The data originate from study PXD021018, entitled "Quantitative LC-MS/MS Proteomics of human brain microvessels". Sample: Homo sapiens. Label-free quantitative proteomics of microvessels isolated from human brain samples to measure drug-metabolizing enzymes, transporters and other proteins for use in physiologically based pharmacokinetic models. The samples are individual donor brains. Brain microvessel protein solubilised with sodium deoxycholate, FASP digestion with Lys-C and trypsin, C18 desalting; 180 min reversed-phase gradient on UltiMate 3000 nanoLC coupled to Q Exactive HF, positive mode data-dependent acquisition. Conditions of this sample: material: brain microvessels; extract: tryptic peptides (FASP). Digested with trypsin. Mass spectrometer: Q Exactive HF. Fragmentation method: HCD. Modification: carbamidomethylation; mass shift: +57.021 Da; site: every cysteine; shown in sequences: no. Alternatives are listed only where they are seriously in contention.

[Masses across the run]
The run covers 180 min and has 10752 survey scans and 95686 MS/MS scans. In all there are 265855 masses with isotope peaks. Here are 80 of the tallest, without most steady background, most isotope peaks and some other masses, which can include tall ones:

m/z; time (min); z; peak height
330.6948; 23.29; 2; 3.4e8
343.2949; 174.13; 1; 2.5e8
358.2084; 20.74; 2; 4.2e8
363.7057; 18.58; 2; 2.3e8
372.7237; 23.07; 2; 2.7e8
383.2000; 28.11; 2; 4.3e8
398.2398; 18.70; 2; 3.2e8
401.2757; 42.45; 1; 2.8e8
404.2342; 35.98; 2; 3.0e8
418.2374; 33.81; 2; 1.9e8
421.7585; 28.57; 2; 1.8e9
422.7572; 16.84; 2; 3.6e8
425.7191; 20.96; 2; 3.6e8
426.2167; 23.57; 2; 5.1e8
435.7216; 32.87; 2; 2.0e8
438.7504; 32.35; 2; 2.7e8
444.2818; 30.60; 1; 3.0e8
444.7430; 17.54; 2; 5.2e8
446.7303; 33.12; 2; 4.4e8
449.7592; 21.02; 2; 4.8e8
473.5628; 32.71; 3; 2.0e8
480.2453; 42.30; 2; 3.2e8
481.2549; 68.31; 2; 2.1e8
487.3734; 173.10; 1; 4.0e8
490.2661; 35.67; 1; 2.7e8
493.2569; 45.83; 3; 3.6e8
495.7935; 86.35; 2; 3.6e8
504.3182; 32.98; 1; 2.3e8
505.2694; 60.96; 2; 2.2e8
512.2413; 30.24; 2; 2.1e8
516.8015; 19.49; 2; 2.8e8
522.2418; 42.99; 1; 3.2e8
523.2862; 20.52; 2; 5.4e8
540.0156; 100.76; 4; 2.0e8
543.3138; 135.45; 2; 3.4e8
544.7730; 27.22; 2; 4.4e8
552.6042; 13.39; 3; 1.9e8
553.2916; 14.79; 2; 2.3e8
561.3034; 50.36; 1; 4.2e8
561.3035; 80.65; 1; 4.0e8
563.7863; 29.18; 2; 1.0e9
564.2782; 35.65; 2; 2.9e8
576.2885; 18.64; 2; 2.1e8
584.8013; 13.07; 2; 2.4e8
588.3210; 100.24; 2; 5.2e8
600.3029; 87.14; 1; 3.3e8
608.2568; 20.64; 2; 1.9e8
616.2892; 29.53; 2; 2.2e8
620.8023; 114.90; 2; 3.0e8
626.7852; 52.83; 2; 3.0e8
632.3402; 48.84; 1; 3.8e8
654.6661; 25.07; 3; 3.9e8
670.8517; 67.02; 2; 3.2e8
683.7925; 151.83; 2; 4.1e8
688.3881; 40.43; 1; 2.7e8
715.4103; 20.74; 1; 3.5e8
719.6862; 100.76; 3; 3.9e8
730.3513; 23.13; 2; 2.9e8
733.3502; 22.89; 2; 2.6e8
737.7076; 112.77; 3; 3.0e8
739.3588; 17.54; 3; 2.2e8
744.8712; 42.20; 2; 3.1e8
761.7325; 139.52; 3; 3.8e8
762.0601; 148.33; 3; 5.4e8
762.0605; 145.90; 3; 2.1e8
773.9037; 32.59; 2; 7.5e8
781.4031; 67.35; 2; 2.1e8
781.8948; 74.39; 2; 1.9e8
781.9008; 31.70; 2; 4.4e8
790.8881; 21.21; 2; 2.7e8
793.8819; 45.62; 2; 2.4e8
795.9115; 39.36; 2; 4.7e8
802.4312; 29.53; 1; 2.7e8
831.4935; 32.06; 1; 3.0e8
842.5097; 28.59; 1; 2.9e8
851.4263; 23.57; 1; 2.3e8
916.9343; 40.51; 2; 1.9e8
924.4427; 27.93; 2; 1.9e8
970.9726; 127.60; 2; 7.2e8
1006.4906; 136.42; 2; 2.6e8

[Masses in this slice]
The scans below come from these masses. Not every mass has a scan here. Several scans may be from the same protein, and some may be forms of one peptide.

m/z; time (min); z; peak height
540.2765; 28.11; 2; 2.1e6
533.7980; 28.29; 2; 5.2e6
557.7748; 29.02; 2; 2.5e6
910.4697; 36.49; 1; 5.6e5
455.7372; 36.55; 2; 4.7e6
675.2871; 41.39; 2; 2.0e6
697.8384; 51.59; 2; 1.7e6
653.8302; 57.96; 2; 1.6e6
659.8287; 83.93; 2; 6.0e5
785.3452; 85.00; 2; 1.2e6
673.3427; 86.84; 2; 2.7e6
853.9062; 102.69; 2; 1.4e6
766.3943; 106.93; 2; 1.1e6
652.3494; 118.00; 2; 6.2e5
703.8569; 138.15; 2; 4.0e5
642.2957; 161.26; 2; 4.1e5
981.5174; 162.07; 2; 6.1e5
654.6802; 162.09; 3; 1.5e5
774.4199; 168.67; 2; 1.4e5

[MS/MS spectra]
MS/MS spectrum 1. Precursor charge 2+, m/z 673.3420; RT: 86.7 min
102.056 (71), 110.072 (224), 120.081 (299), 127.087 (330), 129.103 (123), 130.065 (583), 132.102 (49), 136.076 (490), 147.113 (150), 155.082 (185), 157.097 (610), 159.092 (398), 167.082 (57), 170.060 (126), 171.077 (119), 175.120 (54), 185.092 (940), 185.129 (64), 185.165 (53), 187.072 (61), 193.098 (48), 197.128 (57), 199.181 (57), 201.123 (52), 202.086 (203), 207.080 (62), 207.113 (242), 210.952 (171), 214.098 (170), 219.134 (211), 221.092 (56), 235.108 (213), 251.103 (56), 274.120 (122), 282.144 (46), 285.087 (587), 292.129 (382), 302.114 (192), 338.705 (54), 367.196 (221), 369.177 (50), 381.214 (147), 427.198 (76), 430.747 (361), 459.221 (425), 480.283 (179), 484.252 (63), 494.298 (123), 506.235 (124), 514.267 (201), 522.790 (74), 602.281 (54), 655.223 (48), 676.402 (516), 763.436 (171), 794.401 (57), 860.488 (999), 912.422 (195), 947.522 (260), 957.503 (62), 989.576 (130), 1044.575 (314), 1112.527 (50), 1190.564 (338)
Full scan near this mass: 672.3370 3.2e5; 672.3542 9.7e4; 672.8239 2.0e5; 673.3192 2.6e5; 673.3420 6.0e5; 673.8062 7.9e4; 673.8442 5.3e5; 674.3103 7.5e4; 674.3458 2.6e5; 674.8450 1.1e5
Match: WDPSPSPVLGYK
Probability: 99%
Fragment assignments:
y1	147.113
y3	367.196
y4	480.283
y6	676.402
y6++	338.705
y7	763.436
y8	860.488
y8++	430.747
y9	947.522
y10	1044.575
y10++	522.790
b2	302.114
y1-H2O	129.103
a2	274.120
int PSP	282.144
int PSPS	369.177
int PSPV	381.214
int PSPVL	494.298
immonium Y	136.076
immonium W	159.092

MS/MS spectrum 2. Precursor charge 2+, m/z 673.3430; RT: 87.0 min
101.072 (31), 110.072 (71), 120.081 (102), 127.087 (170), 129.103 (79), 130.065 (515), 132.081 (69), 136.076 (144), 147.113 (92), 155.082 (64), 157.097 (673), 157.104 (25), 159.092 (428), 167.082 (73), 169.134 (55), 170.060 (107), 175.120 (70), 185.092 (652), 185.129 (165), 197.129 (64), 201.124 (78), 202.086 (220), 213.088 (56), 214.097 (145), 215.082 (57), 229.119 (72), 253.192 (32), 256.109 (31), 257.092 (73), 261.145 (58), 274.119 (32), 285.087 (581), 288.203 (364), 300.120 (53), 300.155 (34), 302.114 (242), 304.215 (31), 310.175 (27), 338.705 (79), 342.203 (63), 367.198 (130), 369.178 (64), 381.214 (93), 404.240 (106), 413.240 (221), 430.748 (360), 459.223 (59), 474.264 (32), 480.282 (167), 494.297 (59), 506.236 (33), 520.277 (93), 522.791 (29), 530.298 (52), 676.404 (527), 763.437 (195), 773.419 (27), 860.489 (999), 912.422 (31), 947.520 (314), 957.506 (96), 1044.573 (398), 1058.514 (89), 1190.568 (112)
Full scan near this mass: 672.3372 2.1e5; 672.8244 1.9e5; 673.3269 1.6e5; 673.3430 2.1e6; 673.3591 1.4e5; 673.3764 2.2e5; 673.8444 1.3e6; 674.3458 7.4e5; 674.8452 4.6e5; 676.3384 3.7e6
The same precursor as scan 1 and at about the same time. Shared peaks include scan 1's y6, y6++, y7, y8, y8++, y9, y10 and y10++.
Match: WDPSPSPVLGYK
Probability: 99%
Fragment assignments:
y1	147.113
y2	310.175
y3	367.198
y4	480.282
y6	676.404
y6++	338.705
y7	763.437
y8	860.489
y8++	430.748
y9	947.520
y9++	474.264
y10	1044.573
y10++	522.791
b2	302.114
y1-H2O	129.103
a2	274.119
int PS-CO	157.097
int PS-H2O	167.082
int PV-CO	169.134
int PS	185.092
int PV	197.129
int DP	213.088
int DPS	300.120
int PSPS	369.178
int PSPV	381.214
int PSPVL	494.297
int PVLGY	530.298
immonium Y	136.076
immonium W	159.092

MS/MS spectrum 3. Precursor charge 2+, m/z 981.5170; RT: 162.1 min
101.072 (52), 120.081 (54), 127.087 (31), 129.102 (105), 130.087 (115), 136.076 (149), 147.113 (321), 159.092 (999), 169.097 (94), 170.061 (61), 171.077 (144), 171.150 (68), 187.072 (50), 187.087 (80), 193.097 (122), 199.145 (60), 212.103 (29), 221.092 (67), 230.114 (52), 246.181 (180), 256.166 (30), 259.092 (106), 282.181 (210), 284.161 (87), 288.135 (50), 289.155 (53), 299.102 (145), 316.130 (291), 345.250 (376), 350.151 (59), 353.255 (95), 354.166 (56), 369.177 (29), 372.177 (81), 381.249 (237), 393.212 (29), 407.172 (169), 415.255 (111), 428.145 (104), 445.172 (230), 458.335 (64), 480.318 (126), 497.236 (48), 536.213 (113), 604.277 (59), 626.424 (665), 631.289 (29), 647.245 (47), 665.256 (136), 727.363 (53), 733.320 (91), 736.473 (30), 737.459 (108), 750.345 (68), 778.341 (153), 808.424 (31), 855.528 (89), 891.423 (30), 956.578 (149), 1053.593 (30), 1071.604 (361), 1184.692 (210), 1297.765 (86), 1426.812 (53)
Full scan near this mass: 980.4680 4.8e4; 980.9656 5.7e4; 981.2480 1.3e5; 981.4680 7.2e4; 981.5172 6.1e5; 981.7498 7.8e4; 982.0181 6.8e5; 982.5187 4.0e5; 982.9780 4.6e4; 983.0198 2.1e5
Match: GYWEELLDTTQPAIVVK
Probability: 99%
Fragment assignments:
y1	147.113
y2	246.181
y3	345.250
y4	458.335
y6	626.424
y8	855.528
y9	956.578
y10	1071.604
y11	1184.692
y12	1297.765
y13	1426.812
b2	221.092
b3	407.172
b4	536.213
b5	665.256
b6	778.341
b7	891.423
y1-H2O	129.102
y1-NH3	130.087
y7-NH3	737.459
y10-H2O	1053.593
b5-H2O	647.245
a2	193.097
a6	750.345
int PA	169.097
int VV-CO	171.150
int VV	199.145
int TQ-H2O	212.103
int TQ	230.114
int EE	259.092
int PAI	282.181
int WE-CO	288.135
int WE	316.130
int YW	350.151
int EEL-H2O	354.166
int EEL	372.177
int PAIV	381.249
int WEE	445.172
int PAIVV	480.318
immonium Q	101.072
immonium Y	136.076
immonium W	159.092

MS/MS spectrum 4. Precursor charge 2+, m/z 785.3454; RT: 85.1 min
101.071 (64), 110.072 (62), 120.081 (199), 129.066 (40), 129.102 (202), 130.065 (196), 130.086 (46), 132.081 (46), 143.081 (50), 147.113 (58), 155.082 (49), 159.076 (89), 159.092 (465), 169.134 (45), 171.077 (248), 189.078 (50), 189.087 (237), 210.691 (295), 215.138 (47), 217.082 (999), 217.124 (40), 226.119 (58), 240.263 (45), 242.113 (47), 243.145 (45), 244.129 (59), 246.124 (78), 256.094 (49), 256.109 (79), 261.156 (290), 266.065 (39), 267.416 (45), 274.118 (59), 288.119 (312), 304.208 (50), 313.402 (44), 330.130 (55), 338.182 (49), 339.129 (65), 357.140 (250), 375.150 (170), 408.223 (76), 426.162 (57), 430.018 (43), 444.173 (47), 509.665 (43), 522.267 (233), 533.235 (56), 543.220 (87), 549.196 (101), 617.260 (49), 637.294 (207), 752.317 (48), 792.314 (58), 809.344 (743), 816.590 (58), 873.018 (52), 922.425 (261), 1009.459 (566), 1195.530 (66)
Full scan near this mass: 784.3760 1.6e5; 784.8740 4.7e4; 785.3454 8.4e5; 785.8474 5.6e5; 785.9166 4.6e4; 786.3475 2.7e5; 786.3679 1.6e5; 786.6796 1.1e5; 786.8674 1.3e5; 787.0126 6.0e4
Match: TDASWSIGDDNFNK
Probability: 99%
Fragment assignments:
y1	147.113
y2	261.156
y3	408.223
y4	522.267
y5	637.294
y6	752.317
y7	809.344
y8	922.425
y9	1009.459
y10	1195.530
b2	217.082
b3	288.119
b4	375.150
y1-H2O	129.102
y1-NH3	130.086
y2-H2O	243.145
y2-NH3	244.129
y7-NH3	792.314
b4-H2O	357.140
b5-H2O	543.220
a2	189.087
int AS	159.076
int SW-CO	246.124
int SW-H2O	256.109
int SW	274.118
immonium F	120.081
immonium W	159.092

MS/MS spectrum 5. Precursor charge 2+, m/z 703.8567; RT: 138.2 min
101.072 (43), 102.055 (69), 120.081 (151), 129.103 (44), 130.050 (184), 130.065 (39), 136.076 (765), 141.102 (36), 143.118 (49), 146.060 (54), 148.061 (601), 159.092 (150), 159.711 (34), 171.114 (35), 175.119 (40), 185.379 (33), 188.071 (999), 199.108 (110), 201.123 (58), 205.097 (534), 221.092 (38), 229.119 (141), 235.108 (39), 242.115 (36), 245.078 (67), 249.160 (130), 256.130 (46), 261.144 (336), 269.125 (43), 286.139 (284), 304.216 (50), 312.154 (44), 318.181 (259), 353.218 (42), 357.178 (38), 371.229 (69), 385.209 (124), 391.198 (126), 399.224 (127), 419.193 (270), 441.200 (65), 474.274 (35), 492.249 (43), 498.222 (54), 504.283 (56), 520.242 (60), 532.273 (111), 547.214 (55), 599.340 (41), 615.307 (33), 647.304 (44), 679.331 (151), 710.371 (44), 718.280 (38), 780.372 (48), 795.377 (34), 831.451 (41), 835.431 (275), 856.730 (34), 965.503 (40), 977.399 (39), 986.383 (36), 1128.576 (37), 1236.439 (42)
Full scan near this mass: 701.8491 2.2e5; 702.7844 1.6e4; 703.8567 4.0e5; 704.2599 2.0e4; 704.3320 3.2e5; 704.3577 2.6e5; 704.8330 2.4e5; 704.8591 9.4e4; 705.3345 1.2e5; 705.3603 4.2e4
Match: LDGLVETPTGYIE
Probability: 99%
Fragment assignments:
y1	148.061
y2	261.144
y6	679.331
y7	780.372
b2	229.119
b3	286.139
b4	399.224
y1-H2O	130.050
b7-H2O	710.371
b10-H2O	965.503
a2	201.123
a4	371.229
int PTG	256.130
int TPTG	357.178
int DGLV	385.209
int PTGY	419.193
int PTGYI	532.273
immonium E	102.055
immonium Y	136.076

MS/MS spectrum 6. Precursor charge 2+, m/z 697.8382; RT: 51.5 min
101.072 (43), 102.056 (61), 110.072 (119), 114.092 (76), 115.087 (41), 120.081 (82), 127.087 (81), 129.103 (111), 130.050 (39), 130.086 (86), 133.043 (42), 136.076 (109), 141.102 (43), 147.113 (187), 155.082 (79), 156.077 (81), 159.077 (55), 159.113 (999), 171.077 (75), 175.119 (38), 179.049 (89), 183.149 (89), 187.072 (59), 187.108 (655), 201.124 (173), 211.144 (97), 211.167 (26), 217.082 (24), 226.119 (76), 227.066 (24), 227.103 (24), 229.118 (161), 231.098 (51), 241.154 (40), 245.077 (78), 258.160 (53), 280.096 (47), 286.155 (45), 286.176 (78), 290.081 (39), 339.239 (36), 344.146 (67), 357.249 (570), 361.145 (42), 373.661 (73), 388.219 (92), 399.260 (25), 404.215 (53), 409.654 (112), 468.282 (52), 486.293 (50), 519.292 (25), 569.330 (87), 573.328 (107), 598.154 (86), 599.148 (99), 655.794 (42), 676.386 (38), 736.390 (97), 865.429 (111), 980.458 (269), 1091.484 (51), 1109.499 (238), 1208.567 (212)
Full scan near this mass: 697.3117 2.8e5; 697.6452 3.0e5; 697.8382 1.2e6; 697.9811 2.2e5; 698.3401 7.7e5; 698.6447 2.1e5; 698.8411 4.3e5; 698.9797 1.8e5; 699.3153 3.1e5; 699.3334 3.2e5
Match: SVVEDEYSEPLK
Probability: 99%
Fragment assignments:
y1	147.113
y3	357.249
y4	486.293
y5	573.328
y6	736.390
y7	865.429
y8	980.458
y9	1109.499
y10	1208.567
b2	187.108
b3	286.176
y1-H2O	129.103
y1-NH3	130.086
y3-H2O	339.239
y4-H2O	468.282
y9-H2O	1091.484
a2	159.113
int PL-CO	183.149
int VE-CO	201.124
int PL	211.144
int SE	217.082
int ED-H2O	227.066
int EP	227.103
int VE	229.118
int ED	245.077
int VED	344.146
immonium E	102.056
immonium Y	136.076

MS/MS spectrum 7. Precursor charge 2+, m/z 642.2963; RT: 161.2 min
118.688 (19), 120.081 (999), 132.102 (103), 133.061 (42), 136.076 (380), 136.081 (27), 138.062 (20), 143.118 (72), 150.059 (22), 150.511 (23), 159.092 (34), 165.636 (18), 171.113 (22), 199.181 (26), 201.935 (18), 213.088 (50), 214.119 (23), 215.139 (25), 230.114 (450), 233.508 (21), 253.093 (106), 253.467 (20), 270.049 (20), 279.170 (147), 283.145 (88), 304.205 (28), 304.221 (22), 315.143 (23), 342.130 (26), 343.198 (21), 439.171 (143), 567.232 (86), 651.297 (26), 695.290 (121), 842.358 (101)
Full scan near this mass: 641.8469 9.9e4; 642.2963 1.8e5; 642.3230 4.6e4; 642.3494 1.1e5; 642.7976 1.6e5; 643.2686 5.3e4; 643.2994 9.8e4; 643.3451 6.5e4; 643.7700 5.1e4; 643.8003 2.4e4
Match: DHWQQFYFL
Probability: 99%
Fragment assignments:
y1	132.102
y2	279.170
b2	253.093
b3	439.171
b4	567.232
b5	695.290
b6	842.358
int WQ	315.143
immonium F	120.081
immonium Y	136.076
immonium W	159.092

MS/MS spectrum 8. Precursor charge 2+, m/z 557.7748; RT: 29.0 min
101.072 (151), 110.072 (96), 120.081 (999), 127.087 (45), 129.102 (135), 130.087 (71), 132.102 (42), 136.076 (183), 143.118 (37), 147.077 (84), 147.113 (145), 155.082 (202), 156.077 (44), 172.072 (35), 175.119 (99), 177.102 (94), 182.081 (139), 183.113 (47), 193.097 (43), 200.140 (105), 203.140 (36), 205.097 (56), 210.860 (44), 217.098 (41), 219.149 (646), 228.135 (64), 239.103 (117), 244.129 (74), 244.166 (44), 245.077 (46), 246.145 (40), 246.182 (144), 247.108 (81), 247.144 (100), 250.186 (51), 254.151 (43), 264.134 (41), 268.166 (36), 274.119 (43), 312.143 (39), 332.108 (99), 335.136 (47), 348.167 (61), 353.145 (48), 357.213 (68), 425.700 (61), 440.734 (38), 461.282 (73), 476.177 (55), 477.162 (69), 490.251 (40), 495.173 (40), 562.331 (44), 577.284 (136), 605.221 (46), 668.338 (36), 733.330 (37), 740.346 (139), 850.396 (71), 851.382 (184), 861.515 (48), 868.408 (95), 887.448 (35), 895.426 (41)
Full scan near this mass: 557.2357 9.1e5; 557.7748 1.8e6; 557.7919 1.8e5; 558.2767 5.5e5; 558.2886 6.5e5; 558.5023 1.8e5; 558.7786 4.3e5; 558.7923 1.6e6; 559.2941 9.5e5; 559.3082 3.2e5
Match: FVQYSDEVK
Probability: 99%
Fragment assignments:
y1	147.113
y2	246.182
y4	490.251
y5	577.284
y6	740.346
y7	868.408
b2	247.144
y1-H2O	129.102
y1-NH3	130.087
y3-H2O	357.213
y7-H2O	850.396
y7-NH3	851.382
y7-H2O++	425.700
a2	219.149
int VQ-CO	200.140
int VQ	228.135
int DE	245.077
int SDE	332.108
int YSDE	495.173
immonium Q	101.072
immonium F	120.081
immonium Y	136.076

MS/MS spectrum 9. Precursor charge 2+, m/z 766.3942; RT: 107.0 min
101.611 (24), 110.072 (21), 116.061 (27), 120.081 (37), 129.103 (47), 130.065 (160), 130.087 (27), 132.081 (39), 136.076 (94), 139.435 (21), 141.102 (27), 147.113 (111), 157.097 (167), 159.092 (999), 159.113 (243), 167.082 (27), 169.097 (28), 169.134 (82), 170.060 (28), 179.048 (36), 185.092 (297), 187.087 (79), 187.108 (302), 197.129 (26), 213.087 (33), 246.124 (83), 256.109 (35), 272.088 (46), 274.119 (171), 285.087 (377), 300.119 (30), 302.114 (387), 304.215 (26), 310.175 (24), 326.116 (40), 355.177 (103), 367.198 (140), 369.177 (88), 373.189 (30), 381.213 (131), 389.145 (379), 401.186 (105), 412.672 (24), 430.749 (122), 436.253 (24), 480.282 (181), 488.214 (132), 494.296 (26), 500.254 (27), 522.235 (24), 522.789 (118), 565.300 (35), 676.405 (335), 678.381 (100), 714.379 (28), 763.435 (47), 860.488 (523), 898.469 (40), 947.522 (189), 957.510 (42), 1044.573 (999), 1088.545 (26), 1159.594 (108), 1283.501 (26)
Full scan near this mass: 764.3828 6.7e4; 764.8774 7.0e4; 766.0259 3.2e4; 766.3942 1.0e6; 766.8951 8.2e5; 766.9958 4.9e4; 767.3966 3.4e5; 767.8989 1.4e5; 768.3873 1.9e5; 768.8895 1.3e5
Against scan 2, the neutral mass is about 186.10 Da heavier. Shared peaks include scan 2's y4, y6, y7, y8, y8++, y9, y10 and y10++. Moved by the same mass: that scan's b2 to 488.214 (b4 here).
Match: VSWDPSPSPVLGYK
Probability: 99%
Fragment assignments:
y1	147.113
y2	310.175
y3	367.198
y4	480.282
y6	676.405
y7	763.435
y8	860.488
y8++	430.749
y9	947.522
y10	1044.573
y10++	522.789
y11	1159.594
b2	187.108
b3	373.189
b4	488.214
y1-H2O	129.103
y1-NH3	130.087
b2-H2O	169.097
b3-H2O	355.177
a2	159.113
int PS-CO	157.097
int PS-H2O	167.082
int PV-CO	169.134
int PS	185.092
int PV	197.129
int DP	213.087
int SW-CO	246.124
int SW-H2O	256.109
int SW	274.119
int DPS	300.119
int WD	302.114
int PSPS	369.177
int PSPV	381.213
int SWD	389.145
int PSPVL	494.296
int PSPSPV	565.300
immonium Y	136.076
immonium W	159.092

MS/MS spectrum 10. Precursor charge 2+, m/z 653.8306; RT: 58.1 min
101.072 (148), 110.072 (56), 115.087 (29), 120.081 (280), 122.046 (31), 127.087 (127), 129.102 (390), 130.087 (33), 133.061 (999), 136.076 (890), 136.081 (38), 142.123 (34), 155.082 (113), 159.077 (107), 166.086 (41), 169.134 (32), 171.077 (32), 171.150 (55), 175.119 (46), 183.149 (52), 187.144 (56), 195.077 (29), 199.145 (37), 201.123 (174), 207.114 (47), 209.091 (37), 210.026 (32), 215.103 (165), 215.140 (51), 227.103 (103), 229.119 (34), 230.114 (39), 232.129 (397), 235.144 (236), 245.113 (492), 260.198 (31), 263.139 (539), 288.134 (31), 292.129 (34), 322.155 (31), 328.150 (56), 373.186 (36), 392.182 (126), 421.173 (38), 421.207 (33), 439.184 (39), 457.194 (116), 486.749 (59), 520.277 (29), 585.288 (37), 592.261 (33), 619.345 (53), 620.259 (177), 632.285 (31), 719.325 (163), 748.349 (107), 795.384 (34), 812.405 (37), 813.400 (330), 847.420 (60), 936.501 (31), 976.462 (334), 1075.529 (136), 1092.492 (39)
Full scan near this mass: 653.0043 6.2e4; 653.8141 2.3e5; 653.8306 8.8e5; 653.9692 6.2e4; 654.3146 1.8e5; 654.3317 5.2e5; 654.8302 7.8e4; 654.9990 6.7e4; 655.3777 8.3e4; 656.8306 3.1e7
Match: DLKPETEYVVN
Probability: 98%
Fragment assignments:
y1	133.061
y2	232.129
b2	229.119
b7	813.400
b8	976.462
b9	1075.529
y2-NH3	215.103
b7-H2O	795.384
a2	201.123
int VV-CO	171.150
int VV	199.145
int PE-H2O	209.091
int PE	227.103
int YV-CO	235.144
int YV	263.139
int PET	328.150
int EYV	392.182
int PETE	457.194
int PETEY	620.259
int PETEYV	719.325
immonium Y	136.076

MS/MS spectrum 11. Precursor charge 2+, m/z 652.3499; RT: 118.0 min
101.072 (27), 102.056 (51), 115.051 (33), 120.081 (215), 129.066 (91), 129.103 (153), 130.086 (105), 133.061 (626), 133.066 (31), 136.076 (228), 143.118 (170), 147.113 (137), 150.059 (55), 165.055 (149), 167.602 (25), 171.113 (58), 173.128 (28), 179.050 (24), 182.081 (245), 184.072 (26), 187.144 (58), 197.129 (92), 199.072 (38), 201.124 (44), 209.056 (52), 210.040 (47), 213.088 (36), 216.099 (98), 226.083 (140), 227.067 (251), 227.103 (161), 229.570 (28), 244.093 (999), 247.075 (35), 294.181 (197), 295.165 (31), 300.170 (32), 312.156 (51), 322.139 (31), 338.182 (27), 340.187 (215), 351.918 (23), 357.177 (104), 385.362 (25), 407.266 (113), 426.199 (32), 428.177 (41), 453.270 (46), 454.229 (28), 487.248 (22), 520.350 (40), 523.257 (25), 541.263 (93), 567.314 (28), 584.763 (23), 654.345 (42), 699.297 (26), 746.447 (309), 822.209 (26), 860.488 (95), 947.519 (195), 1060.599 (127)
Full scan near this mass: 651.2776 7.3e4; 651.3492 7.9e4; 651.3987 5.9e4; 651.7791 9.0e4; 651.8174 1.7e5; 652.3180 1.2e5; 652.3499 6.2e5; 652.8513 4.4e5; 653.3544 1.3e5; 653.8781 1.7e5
Match: DQLSNPELLFK
Probability: 99%
Fragment assignments:
y1	147.113
y2	294.181
y3	407.266
y4	520.350
y6	746.447
y7	860.488
y8	947.519
y9	1060.599
b2	244.093
b3	357.177
y1-H2O	129.103
y1-NH3	130.086
b2-H2O	226.083
b2-NH3	227.067
b4-H2O	426.199
a2	216.099
int LS-CO	173.128
int LS	201.124
int PE	227.103
int PEL	340.187
int SNPE	428.177
int PELL	453.270
int NPEL	454.229
immonium Q	101.072
immonium E	102.056
immonium F	120.081

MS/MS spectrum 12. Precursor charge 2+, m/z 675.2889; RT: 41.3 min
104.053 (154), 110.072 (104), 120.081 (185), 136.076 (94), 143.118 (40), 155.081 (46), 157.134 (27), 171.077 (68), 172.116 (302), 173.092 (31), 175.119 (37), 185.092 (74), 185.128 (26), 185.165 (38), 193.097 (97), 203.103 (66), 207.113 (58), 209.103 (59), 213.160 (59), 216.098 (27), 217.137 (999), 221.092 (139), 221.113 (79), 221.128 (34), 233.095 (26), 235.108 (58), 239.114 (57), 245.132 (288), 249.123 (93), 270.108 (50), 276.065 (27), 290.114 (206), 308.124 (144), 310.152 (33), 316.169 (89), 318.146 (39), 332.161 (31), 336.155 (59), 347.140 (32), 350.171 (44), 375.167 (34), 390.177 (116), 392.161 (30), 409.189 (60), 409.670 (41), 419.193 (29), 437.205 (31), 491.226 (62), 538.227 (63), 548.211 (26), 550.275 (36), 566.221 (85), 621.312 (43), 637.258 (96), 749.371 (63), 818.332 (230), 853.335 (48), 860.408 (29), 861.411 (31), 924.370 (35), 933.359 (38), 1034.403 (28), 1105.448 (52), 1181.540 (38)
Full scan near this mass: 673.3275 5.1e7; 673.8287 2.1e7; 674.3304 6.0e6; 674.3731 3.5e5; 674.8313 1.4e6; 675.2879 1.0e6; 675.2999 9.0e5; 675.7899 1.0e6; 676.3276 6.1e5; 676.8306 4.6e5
Match: MIATDPDDTHAY
Probability: 99%
Fragment assignments:
y3	390.177
y4	491.226
y7	818.332
y7++	409.670
y8	933.359
y9	1034.403
y10	1105.448
b2	245.132
b3	316.169
y2-H2O	235.108
a2	217.137
int AT-H2O	155.081
int IA-CO	157.134
int AT	173.092
int IA	185.128
int HA	209.103
int TH	239.114
int THA	310.152
int PDDTH	566.221
int PDDTHA	637.258
immonium M	104.053
immonium H	110.072
immonium Y	136.076

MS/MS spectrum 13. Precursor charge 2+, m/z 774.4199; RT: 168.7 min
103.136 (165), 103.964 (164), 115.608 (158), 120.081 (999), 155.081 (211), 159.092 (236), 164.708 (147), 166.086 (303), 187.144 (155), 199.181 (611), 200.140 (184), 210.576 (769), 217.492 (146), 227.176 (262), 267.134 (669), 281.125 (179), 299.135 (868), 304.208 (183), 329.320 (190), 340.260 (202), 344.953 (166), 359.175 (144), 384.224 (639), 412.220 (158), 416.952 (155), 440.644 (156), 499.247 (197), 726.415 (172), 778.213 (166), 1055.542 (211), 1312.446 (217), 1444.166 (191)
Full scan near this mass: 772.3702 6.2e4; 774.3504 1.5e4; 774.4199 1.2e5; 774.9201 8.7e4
Match: LLLQGEADQSLLTF
Probability: 90%
Fragment assignments:
y1	166.086
y2	267.134
b2	227.176
b3	340.260
b10	1055.542
a2	199.181
immonium F	120.081

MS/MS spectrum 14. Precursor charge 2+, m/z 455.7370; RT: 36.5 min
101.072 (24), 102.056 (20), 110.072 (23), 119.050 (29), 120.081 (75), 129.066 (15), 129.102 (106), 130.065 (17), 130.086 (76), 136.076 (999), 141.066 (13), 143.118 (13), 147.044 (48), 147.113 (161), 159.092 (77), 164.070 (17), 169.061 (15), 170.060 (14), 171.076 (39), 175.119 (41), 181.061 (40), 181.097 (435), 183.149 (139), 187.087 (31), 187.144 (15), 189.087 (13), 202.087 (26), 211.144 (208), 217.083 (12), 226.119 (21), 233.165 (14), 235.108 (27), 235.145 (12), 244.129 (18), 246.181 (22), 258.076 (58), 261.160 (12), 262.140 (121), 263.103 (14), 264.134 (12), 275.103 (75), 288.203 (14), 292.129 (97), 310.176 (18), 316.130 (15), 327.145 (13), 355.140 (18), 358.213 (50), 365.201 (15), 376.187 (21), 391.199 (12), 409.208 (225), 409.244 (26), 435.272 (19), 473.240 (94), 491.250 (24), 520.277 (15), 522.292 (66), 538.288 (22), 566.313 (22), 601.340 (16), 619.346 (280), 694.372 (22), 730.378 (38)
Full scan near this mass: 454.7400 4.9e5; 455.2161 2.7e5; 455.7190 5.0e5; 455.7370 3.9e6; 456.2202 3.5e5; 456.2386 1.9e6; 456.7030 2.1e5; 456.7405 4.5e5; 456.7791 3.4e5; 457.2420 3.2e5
Match: YQPLFDK
Probability: 99%
Fragment assignments:
y1	147.113
y2	262.140
y3	409.208
y4	522.292
y5	619.346
y5++	310.176
b2	292.129
y1-H2O	129.102
y1-NH3	130.086
y2-H2O	244.129
y3-H2O	391.199
y5-H2O	601.340
y6-NH3	730.378
y6-H2O++	365.201
b2-NH3	275.103
a2	264.134
int PL-CO	183.149
int PL	211.144
int QP	226.119
int LF-CO	233.165
int FD-CO	235.108
int LF	261.160
int FD	263.103
int PLF	358.213
int LFD	376.187
int PLFD	473.240
immonium Q	101.072
immonium F	120.081
immonium Y	136.076

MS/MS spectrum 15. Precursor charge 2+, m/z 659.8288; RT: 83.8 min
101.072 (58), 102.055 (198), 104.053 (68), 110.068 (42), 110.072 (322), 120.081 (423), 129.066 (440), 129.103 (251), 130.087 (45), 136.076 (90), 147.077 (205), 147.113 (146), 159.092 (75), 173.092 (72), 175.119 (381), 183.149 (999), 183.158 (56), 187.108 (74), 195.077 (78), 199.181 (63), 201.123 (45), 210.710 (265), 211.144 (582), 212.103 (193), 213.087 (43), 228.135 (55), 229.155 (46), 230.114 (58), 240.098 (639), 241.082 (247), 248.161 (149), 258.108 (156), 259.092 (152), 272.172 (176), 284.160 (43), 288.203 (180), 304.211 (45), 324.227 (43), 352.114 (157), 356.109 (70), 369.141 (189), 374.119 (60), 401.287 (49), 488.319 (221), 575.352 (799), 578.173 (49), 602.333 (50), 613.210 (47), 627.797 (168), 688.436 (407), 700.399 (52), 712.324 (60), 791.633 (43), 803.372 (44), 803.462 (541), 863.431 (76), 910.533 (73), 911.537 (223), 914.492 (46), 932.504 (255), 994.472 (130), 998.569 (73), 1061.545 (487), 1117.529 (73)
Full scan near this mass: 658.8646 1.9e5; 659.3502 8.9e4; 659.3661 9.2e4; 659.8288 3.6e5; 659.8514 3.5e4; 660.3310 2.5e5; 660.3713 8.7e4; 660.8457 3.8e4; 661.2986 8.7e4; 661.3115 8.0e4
Match: EQEEDISSLIR
Probability: 99%
Fragment assignments:
y1	175.119
y2	288.203
y3	401.287
y4	488.319
y5	575.352
y6	688.436
y7	803.462
y8	932.504
y9	1061.545
b2	258.108
y8-H2O	914.492
b2-H2O	240.098
b2-NH3	241.082
b3-H2O	369.141
b5-H2O	613.210
a1	102.055
a2	230.114
int IS	201.123
int EE	259.092
int EED-H2O	356.109
int EED	374.119
immonium Q	101.072

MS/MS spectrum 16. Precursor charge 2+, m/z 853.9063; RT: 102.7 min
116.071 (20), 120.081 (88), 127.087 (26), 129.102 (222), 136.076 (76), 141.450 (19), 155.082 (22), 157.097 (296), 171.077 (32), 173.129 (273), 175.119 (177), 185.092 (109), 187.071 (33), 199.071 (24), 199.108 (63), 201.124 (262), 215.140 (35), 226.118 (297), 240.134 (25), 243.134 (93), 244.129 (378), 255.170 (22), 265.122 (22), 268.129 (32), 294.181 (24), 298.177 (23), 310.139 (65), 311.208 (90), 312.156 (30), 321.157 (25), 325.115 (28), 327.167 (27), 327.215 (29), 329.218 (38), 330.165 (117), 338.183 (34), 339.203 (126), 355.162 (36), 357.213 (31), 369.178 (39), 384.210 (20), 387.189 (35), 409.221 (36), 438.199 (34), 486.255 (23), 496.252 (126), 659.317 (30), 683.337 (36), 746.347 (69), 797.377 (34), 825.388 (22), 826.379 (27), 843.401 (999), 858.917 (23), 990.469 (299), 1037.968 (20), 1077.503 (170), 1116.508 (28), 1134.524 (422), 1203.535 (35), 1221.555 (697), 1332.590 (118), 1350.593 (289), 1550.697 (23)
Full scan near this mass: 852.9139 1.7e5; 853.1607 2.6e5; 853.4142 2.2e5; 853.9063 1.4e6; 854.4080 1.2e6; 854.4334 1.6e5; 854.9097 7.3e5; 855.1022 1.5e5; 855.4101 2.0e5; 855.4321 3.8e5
Match: GVSLESGSFPSYSAYR
Probability: 99%
Fragment assignments:
y1	175.119
y2	338.183
y3	409.221
y4	496.252
y5	659.317
y6	746.347
y7	843.401
y8	990.469
y9	1077.503
y10	1134.524
y11	1221.555
y12	1350.593
y15++	825.388
b2	157.097
b3	244.129
b4	357.213
b5	486.255
y2-NH3	321.157
y7-NH3	826.379
y10-H2O	1116.508
y11-H2O	1203.535
y12-H2O	1332.590
b3-H2O	226.118
b4-H2O	339.203
a2	129.102
a4	329.218
int SL-CO	173.129
int PS	185.092
int SL	201.124
int LE-CO	215.140
int LE	243.134
int SLE-H2O	312.156
int SLE	330.165
int LESG	387.189
immonium F	120.081
immonium Y	136.076

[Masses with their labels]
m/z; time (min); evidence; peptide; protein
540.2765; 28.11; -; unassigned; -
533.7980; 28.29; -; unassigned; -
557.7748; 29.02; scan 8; FVQYSDEVK; COL12A1
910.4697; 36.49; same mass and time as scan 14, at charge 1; YQPLFDK; NAP1L1 (or a close relative)
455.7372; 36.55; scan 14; YQPLFDK; NAP1L1 (or a close relative)
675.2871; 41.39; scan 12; MIATDPDDTHAY; COL12A1
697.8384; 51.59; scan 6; SVVEDEYSEPLK; COL12A1
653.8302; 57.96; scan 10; DLKPETEYVVN; COL12A1
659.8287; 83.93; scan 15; EQEEDISSLIR; PRKDC
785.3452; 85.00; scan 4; TDASWSIGDDNFNK; COL12A1
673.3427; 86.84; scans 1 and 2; WDPSPSPVLGYK; COL12A1
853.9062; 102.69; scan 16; GVSLESGSFPSYSAYR; COL12A1
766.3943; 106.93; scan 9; VSWDPSPSPVLGYK; COL12A1
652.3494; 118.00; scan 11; DQLSNPELLFK; PRKDC
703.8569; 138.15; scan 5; LDGLVETPTGYIE; NAP1L1
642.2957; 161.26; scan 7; DHWQQFYFL; FBXO2
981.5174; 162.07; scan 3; GYWEELLDTTQPAIVVK; FBXO2
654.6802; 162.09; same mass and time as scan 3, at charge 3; GYWEELLDTTQPAIVVK; FBXO2
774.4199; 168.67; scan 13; LLLQGEADQSLLTF; PRKDC

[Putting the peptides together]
- Scans 1, 2, 4, 6, 8, 9, 10, 12 and 16: 8 peptides of Collagen alpha-1(XII) chain (COL12A1, Q99715). These scans cover residues 1345-1356, 1443-1453, 1456-1467, 2134-2147, 2328-2341, 2365-2373 and 2539-2554 of its 3063 residues.
- Scans 3 and 7: 2 peptides of F-box only protein 2 (FBXO2, Q9UK22). These scans cover residues 108-116 and 188-204 of its 296 residues.
- Scans 5 and 14: 2 peptides of Nucleosome assembly protein 1-like 1 (NAP1L1, P55209). These scans cover residues 56-68 and 110-116 of its 391 residues. 1 of the peptides could also come from a close relative.
- Scans 11, 13 and 15: 3 peptides of DNA-dependent protein kinase catalytic subunit (PRKDC, P78527). These scans cover residues 3051-3064, 3222-3232 and 3576-3586 of its 4128 residues.